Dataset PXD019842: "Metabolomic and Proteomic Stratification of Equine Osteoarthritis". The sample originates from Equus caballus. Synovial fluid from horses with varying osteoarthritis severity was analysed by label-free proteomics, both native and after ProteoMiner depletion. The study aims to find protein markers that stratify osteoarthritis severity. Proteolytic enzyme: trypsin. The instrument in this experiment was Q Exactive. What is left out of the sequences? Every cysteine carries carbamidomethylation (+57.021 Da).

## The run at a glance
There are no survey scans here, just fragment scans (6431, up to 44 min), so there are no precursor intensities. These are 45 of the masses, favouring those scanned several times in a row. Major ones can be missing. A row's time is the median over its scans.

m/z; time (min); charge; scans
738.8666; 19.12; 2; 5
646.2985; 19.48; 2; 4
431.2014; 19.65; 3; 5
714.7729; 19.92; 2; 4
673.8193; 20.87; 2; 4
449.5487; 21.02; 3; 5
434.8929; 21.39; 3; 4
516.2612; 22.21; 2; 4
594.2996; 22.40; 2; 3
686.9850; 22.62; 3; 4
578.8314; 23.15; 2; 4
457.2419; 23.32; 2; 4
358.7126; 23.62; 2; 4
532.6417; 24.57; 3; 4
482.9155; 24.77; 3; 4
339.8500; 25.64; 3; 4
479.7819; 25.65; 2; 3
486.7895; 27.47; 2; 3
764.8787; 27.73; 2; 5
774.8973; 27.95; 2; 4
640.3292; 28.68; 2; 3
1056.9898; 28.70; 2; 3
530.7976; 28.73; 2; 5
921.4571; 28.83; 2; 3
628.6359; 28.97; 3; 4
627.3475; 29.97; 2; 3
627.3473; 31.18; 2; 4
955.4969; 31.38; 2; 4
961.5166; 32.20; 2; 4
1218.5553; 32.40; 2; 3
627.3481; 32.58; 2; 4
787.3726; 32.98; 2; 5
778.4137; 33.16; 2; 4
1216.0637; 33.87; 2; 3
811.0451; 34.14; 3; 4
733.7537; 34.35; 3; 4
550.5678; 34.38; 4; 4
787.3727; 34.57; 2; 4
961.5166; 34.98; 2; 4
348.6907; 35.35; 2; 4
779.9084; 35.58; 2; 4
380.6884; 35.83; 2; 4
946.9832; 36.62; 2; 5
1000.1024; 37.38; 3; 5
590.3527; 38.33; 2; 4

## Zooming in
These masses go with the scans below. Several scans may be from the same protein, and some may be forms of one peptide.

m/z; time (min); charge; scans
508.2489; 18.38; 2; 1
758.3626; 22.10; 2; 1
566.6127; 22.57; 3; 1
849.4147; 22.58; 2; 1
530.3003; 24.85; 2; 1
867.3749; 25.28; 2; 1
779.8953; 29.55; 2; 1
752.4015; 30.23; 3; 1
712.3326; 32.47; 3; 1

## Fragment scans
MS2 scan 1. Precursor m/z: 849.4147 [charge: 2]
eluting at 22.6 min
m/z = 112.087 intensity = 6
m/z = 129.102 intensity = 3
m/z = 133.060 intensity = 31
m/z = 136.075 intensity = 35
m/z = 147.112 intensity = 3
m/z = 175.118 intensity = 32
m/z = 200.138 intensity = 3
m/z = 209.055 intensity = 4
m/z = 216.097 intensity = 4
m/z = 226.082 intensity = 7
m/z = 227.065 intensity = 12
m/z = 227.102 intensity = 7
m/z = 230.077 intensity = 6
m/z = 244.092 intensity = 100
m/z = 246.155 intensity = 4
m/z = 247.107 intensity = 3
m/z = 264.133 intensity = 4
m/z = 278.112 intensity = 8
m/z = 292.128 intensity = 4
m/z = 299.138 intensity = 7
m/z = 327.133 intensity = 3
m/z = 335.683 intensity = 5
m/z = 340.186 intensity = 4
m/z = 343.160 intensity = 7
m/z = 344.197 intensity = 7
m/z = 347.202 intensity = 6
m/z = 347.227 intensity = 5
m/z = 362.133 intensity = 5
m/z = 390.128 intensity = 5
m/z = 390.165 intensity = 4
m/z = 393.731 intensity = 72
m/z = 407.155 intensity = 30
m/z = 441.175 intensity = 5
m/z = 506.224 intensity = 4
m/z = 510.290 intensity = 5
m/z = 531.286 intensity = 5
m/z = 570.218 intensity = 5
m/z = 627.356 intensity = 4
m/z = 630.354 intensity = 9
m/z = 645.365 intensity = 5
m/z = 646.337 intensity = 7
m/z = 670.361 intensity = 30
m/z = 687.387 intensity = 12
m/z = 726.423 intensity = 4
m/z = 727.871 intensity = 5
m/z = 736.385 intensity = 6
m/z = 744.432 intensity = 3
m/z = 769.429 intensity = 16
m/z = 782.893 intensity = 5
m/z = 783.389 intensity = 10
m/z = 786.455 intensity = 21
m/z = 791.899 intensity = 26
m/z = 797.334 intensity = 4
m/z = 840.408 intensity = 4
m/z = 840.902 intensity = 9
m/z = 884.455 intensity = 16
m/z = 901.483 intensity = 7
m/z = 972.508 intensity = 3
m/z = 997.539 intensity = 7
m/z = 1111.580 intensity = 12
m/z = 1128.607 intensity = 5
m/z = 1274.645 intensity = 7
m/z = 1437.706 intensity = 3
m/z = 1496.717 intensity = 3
Fragment ions: {"immonium R-NH3": 112.087, "immonium Y": 136.075, "y1": 175.118, "a2": 216.097, "b2-H2O": 226.082, "b2-NH3": 227.065, "b2": 244.092, "y2": 246.155, "internal QY-CO": 264.133, "internal YN": 278.112, "internal QY": 292.128, "internal YY-CO": 299.138, "internal YY": 327.133, "internal NID": 343.160, "y3": 347.202, "b3-NH3": 390.128, "y7++": 393.731, "b3": 407.155, "internal YYN": 441.175, "internal YNID": 506.224, "b4": 570.218, "y11++": 646.337, "y6-NH3": 670.361, "y6": 687.387, "y12++": 727.871, "y7-NH3": 769.429, "y13-H2O++": 782.893, "y13-NH3++": 783.389, "y7": 786.455, "y13++": 791.899, "precursor-H2O++": 840.408, "precursor-NH3++": 840.902, "y8-NH3": 884.455, "y8": 901.483, "y9-NH3": 997.539, "y10-NH3": 1111.580, "y10": 1128.607, "y11-NH3": 1274.645, "y12-NH3": 1437.706}
Possible sequences:
1) DQYYNIDVPSRTAR - 0.99
Protein: SMB domain-containing protein (F6VTD3)

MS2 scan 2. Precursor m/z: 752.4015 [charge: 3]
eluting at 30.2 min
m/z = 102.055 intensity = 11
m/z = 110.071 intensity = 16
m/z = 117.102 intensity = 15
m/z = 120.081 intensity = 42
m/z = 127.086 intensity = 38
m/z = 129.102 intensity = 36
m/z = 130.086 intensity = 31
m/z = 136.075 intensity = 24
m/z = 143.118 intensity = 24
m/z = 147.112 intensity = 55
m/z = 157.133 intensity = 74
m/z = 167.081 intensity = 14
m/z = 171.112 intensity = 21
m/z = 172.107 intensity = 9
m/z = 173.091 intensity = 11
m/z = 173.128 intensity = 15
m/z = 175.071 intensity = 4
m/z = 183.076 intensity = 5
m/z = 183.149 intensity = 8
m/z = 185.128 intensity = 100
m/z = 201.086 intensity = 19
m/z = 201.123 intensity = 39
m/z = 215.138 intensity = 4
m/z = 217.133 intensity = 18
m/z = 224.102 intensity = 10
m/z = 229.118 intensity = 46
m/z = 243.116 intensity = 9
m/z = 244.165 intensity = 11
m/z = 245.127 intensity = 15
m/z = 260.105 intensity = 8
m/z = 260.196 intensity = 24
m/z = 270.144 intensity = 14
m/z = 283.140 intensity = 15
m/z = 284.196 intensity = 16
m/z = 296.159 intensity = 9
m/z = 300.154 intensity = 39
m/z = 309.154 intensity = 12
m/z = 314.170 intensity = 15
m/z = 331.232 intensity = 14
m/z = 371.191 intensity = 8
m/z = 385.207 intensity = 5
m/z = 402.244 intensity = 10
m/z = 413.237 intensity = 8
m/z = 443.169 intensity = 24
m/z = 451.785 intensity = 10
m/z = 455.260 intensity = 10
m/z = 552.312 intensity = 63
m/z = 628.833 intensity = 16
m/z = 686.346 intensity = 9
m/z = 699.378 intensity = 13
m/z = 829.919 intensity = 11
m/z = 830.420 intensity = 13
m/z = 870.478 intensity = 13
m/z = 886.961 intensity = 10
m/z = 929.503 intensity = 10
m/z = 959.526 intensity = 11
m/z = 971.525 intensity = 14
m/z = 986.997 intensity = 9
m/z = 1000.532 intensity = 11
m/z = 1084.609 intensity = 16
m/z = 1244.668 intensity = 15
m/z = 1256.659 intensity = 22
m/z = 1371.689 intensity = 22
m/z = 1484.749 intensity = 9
Fragment ions: {"immonium E": 102.055, "y1-H2O": 129.102, "y1-NH3": 130.086, "immonium Y": 136.075, "y1": 147.112, "a2": 157.133, "b2": 185.128, "y2": 260.196, "b3": 284.196, "internal EAL-H2O": 296.159, "internal AVE": 300.154, "internal EAL": 314.170, "y3": 331.232, "internal AVEA": 371.191, "b4": 413.237, "y11++": 628.833, "y12++": 686.346, "y15++": 829.919, "y15++ isotope": 830.420, "y7": 870.478, "y8": 971.525, "y9": 1084.609, "y11": 1256.659, "y12": 1371.689}
Possible sequences:
1) LAVEALSSLDGDLTGRYYALK - 0.99
Protein: Creatine kinase B-type (CKB, A0A9L0S9S1)

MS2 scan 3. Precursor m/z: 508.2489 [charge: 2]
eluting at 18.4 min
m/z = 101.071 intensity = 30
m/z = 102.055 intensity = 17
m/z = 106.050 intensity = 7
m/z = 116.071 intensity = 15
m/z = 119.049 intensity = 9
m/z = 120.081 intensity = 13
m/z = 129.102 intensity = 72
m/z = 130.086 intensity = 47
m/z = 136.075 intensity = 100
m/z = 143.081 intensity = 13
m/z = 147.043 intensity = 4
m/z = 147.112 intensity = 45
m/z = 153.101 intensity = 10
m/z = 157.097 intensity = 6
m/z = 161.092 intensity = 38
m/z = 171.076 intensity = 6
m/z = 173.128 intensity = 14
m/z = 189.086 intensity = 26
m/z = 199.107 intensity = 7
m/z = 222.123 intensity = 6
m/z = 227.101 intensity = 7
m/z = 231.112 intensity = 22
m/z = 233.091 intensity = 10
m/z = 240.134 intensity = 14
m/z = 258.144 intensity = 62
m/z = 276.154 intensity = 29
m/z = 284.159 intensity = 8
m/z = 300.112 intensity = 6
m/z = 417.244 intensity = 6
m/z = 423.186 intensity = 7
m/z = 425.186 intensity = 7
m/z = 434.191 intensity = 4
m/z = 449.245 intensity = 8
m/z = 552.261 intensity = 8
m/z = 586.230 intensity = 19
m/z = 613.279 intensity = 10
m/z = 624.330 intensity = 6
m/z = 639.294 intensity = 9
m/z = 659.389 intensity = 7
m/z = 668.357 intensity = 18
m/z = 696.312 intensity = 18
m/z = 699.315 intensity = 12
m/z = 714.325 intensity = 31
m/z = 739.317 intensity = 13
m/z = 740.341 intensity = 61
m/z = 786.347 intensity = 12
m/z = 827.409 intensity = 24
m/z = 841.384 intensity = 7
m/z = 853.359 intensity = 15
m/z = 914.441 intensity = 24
Fragment ions: {"immonium E": 102.055, "y1-H2O": 129.102, "y1-NH3": 130.086, "y1": 147.112, "a2": 161.092, "b2-H2O": 171.076, "b2": 189.086, "y2-H2O": 258.144, "y2": 276.154, "b3-H2O": 284.159, "y6-H2O": 696.312, "y6": 714.325, "b7": 740.341, "y7": 827.409, "y8": 914.441}
Possible sequences:
1) TSLVTSEEK with a sodium ion in place of a proton (+21.982 Da) (unlocalised) - 0.70

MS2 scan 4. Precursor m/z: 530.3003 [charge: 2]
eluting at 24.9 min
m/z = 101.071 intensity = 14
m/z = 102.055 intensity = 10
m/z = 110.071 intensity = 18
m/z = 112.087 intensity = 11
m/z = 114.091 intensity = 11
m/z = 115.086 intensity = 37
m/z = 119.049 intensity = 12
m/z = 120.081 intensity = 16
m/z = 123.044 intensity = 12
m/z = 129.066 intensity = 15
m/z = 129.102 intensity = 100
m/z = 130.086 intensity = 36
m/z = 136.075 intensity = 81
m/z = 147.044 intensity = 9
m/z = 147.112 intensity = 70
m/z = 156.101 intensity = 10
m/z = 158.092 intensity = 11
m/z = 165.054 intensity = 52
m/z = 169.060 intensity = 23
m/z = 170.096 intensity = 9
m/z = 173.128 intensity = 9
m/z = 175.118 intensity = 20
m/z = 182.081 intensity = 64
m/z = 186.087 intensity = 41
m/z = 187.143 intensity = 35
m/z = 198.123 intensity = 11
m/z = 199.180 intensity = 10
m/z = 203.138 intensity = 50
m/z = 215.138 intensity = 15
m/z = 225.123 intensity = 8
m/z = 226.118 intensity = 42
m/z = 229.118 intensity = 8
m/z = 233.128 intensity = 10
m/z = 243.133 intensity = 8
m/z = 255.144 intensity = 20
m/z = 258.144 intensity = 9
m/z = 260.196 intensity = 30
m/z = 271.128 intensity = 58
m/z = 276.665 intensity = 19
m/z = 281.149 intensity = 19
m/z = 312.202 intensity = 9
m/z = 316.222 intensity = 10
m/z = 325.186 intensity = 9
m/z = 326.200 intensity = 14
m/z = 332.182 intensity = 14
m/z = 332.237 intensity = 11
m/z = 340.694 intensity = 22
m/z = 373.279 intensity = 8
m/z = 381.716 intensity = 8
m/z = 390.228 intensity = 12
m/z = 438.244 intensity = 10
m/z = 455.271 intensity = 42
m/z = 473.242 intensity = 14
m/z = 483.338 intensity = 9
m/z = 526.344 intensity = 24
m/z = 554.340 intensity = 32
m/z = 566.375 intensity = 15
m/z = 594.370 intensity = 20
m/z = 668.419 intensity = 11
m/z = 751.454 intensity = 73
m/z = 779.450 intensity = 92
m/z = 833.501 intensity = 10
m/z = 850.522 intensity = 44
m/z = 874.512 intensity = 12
Fragment ions: {"immonium Q": 101.071, "immonium R-NH3": 112.087, "immonium Y": 136.075, "a2": 158.092, "b2-NH3": 169.060, "y1": 182.081, "b2": 186.087, "y2": 281.149, "internal VPQ": 325.186, "b6++": 326.200, "b7-NH3++": 381.716, "b7++": 390.228, "b4-NH3": 438.244, "b4": 455.271, "a5": 526.344, "b5": 554.340, "a7": 751.454, "b7": 779.450, "y7": 874.512}
Possible sequences:
1) GQLRVPQVY - 0.99
Protein: Immunoglobulin heavy constant mu (IGHM, H9GZQ9)

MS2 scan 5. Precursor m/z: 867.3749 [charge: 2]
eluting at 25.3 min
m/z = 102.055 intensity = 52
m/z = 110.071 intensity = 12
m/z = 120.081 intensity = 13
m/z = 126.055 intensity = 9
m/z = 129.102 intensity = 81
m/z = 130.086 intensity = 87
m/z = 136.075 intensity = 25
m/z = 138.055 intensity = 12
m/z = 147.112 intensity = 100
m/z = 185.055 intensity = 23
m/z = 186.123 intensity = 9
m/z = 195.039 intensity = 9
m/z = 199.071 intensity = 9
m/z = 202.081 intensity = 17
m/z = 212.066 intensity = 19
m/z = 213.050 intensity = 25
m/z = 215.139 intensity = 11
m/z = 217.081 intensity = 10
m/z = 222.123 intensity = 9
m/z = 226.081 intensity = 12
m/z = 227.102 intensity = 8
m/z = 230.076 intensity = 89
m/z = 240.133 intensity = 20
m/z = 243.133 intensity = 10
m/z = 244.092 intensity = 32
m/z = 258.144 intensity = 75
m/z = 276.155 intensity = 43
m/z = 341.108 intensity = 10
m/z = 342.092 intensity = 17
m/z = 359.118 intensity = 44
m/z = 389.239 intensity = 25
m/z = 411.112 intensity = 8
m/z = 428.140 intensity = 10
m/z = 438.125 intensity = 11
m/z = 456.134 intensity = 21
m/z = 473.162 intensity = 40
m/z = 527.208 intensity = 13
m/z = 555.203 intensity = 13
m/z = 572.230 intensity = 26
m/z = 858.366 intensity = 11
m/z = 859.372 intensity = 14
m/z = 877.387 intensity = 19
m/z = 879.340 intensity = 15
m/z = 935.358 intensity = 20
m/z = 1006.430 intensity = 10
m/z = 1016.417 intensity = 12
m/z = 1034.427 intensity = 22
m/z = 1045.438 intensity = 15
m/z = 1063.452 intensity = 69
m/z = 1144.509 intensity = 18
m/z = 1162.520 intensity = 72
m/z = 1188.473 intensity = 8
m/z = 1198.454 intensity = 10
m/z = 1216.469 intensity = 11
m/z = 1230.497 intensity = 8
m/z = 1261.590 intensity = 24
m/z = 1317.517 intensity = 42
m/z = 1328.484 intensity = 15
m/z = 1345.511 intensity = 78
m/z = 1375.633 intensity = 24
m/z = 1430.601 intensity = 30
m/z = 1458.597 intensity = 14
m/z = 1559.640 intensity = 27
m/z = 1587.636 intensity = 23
Fragment ions: {"immonium E": 102.055, "y1-H2O": 129.102, "y1-NH3": 130.086, "immonium Y": 136.075, "y1": 147.112, "internal SE-H2O": 199.071, "a2": 202.081, "b2-H2O": 212.066, "b2-NH3": 213.050, "internal EL-CO": 215.139, "internal SE": 217.081, "internal NE-H2O": 226.081, "b2": 230.076, "internal EL": 243.133, "internal NE": 244.092, "y2-H2O": 258.144, "y2": 276.155, "b3-H2O": 341.108, "b3-NH3": 342.092, "b3": 359.118, "y3": 389.239, "b4-NH3": 456.134, "b4": 473.162, "b5-NH3": 555.203, "b5": 572.230, "precursor-H2O++": 858.366, "b8": 879.340, "y8": 1006.430, "y9-H2O": 1045.438, "y9": 1063.452, "y10-H2O": 1144.509, "y10": 1162.520, "a11": 1188.473, "b11-H2O": 1198.454, "b11": 1216.469, "y11": 1261.590, "a12": 1317.517, "b12-NH3": 1328.484, "b12": 1345.511, "y12": 1375.633, "a13": 1430.601, "b13": 1458.597, "a14": 1559.640, "b14": 1587.636}
Possible sequences:
1) DNENVVGEYSSELEK with a sodium ion in place of a proton (+21.982 Da); the site is not settled - 0.90
Protein: Fibrinogen beta chain (FGB, F6PH38)

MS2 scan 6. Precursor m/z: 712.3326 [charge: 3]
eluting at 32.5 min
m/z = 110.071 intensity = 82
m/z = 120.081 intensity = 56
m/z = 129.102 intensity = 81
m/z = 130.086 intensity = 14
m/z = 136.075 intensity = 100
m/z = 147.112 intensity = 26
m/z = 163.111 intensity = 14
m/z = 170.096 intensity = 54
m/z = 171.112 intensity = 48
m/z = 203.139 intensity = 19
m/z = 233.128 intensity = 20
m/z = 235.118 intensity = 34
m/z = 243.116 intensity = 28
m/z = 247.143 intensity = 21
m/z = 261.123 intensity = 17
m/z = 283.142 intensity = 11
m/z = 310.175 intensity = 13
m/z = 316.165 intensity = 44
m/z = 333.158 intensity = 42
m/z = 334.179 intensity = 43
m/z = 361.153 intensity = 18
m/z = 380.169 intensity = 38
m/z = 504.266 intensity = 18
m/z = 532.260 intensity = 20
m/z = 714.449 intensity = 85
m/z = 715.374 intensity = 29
Fragment ions: no ion series assigned
Possible sequences: unassigned

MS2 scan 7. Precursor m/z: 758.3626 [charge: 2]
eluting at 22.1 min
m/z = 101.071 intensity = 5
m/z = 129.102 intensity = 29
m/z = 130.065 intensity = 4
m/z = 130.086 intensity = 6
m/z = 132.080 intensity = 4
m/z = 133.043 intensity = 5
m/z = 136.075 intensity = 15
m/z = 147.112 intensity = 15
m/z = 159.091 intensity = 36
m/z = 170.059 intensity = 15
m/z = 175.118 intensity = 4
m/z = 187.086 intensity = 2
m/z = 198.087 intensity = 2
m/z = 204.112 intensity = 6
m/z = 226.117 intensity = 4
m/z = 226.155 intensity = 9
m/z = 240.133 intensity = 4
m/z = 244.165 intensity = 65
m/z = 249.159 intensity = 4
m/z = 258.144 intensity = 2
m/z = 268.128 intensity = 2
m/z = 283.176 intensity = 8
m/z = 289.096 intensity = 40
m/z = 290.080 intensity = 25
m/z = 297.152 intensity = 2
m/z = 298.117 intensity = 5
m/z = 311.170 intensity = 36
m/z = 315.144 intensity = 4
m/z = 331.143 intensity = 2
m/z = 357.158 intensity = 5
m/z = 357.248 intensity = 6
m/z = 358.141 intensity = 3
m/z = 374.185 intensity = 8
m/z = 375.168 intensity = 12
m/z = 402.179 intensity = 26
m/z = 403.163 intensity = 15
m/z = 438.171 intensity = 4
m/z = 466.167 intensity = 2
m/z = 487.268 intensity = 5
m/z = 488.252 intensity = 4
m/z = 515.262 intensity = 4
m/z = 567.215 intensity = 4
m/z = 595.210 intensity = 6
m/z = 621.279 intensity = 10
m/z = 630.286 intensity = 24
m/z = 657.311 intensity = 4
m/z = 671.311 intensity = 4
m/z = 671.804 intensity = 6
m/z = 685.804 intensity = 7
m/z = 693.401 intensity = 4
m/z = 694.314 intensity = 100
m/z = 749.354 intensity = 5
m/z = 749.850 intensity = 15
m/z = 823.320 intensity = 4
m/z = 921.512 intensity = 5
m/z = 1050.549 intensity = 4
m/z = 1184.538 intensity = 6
Fragment ions: {"immonium Q": 101.071, "y1-H2O": 129.102, "y1-NH3": 130.086, "immonium Y": 136.075, "y1": 147.112, "immonium W": 159.091, "y2-NH3": 258.144, "b2-NH3": 298.117, "b2": 315.144, "a3": 438.171, "b3": 466.167, "a4": 567.215, "b4": 595.210, "b9++": 621.279, "y5": 693.401, "precursor-H2O++": 749.354, "precursor-NH3++": 749.850, "b6": 823.320, "y7": 921.512, "y8": 1050.549}
Possible sequences:
1) WQEEVEVYRQK and a sodium ion in place of a proton (+21.982 Da), position not fixed by the fragments - 0.75
Protein: Apolipoprotein A-I (APOA1, A0A9L0RR06), if the peptide is right

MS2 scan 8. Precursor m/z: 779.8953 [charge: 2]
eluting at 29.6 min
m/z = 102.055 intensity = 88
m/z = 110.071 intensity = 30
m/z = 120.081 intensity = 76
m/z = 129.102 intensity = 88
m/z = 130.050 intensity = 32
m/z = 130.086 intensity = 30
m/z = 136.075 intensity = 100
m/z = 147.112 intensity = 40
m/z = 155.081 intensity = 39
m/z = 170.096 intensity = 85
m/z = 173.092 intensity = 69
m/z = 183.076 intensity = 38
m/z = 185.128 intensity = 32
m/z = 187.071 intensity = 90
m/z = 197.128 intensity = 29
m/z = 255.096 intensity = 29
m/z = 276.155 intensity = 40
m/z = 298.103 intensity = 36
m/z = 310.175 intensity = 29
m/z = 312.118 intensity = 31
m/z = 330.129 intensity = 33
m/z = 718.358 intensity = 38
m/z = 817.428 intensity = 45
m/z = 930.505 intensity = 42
Fragment ions: {"a1": 102.055, "y1-H2O": 129.102, "y1-NH3": 130.086, "y1": 147.112, "a2": 173.092, "b2-H2O": 183.076, "internal AL": 185.128, "internal EG": 187.071, "y2": 276.155, "b3-H2O": 312.118, "b3": 330.129, "y6": 718.358, "y7": 817.428, "y8": 930.505}
Possible sequences:
1) EAEGELLVEEALEK - 0.90
Protein: Interferon induced protein with tetratricopeptide repeats 3 (IFIT3, F6RN56)

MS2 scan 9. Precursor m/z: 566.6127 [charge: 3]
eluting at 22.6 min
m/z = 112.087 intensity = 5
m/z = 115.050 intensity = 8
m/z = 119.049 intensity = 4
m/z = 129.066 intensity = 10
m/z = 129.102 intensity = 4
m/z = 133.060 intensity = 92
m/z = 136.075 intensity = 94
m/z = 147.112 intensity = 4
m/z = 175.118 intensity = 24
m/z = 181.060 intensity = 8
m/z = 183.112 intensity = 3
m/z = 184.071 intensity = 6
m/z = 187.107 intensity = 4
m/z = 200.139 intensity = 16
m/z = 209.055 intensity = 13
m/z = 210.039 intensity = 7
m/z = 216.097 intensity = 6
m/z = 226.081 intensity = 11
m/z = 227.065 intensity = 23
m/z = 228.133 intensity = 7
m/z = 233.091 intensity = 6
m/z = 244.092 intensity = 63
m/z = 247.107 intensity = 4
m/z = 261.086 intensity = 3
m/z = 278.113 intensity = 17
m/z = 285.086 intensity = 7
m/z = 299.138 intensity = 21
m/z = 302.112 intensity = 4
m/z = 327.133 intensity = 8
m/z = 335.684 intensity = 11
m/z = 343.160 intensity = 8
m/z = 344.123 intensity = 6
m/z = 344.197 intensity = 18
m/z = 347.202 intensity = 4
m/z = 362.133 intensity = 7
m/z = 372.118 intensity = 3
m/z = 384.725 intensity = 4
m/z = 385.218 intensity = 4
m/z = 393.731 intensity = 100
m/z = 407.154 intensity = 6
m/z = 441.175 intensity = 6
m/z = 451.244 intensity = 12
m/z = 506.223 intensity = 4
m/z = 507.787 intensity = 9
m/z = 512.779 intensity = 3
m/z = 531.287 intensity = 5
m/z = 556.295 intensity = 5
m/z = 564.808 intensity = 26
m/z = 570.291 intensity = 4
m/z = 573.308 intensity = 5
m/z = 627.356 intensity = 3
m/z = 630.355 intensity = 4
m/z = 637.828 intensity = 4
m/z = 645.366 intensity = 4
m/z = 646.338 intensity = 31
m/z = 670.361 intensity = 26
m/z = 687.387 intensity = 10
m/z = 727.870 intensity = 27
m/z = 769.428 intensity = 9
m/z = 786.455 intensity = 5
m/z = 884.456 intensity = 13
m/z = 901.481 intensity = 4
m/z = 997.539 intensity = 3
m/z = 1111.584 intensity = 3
The same neutral mass as scan 1, at another charge and at about the same time. The peaks in common include scan 1's y1, y3, y6, y7, y7++, y8, y11++ and y12++.
Fragment ions: {"immonium R-NH3": 112.087, "immonium Y": 136.075, "y1": 175.118, "internal NI-CO": 200.139, "a2": 216.097, "b2-H2O": 226.081, "b2-NH3": 227.065, "internal NI": 228.133, "b2": 244.092, "internal YN": 278.113, "internal YY-CO": 299.138, "internal YY": 327.133, "y6-NH3++": 335.684, "internal NID": 343.160, "y6++": 344.197, "y3": 347.202, "y7-H2O++": 384.725, "y7-NH3++": 385.218, "y7++": 393.731, "b3": 407.154, "internal YYN": 441.175, "y8++": 451.244, "internal YNID": 506.223, "y9++": 507.787, "y10-NH3++": 556.295, "y10++": 564.808, "y5-NH3": 573.308, "y11-NH3++": 637.828, "y11++": 646.338, "y6-NH3": 670.361, "y6": 687.387, "y12++": 727.870, "y7-NH3": 769.428, "y7": 786.455, "y8-NH3": 884.456, "y8": 901.481, "y9-NH3": 997.539, "y10-NH3": 1111.584}
Possible sequences:
1) DQYYNIDVPSRTAR - 0.99
Protein: SMB domain-containing protein (F6VTD3)

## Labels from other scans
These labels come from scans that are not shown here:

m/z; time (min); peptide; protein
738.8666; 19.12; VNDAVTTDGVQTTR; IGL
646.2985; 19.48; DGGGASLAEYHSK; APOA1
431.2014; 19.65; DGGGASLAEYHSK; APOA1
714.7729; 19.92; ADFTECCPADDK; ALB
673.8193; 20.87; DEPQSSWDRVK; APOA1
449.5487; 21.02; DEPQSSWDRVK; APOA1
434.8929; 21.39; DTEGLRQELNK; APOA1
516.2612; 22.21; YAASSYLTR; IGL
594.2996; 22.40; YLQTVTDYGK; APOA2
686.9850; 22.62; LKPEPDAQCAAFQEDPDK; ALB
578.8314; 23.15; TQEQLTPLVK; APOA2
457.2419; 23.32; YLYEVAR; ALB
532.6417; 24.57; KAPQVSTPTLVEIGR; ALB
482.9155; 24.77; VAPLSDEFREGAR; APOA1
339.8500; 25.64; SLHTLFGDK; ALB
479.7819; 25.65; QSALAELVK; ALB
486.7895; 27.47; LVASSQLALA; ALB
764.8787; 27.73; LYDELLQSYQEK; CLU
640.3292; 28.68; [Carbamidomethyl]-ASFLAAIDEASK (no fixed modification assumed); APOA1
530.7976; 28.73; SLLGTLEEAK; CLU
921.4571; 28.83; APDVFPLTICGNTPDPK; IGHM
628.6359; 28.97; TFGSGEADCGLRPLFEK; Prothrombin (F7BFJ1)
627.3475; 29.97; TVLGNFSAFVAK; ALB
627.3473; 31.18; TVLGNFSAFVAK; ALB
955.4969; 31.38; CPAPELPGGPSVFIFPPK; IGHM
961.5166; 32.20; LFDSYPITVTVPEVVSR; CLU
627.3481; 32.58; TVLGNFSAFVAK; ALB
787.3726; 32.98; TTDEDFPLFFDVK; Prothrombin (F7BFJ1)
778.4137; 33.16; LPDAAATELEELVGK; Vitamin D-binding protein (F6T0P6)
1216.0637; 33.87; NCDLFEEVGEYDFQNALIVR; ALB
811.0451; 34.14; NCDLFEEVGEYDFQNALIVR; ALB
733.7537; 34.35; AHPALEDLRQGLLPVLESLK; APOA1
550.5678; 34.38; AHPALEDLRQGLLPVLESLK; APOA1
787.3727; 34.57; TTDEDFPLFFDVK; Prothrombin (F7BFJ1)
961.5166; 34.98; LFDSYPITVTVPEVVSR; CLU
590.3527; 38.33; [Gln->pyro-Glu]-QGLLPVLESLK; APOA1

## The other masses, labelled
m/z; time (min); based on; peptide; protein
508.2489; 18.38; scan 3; TSLVTSEEK and a sodium ion in place of a proton (+21.982 Da), position not fixed by the fragments (uncertain); -
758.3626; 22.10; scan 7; WQEEVEVYRQK + a sodium ion in place of a proton (+21.982 Da) (site open) (uncertain); APOA1, if the peptide is right
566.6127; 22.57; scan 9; DQYYNIDVPSRTAR; SMB domain-containing protein (F6VTD3)
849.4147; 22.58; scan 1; DQYYNIDVPSRTAR; SMB domain-containing protein (F6VTD3)
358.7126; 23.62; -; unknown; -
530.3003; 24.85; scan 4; GQLRVPQVY; IGHM
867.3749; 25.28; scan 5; DNENVVGEYSSELEK and a sodium ion in place of a proton (+21.982 Da), position not fixed by the fragments; FGB
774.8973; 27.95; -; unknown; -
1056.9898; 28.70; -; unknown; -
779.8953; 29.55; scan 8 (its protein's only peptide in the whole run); EAEGELLVEEALEK; IFIT3 (rests on one peptide)
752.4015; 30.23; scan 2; LAVEALSSLDGDLTGRYYALK; CKB
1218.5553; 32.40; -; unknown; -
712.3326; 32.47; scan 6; unknown; -
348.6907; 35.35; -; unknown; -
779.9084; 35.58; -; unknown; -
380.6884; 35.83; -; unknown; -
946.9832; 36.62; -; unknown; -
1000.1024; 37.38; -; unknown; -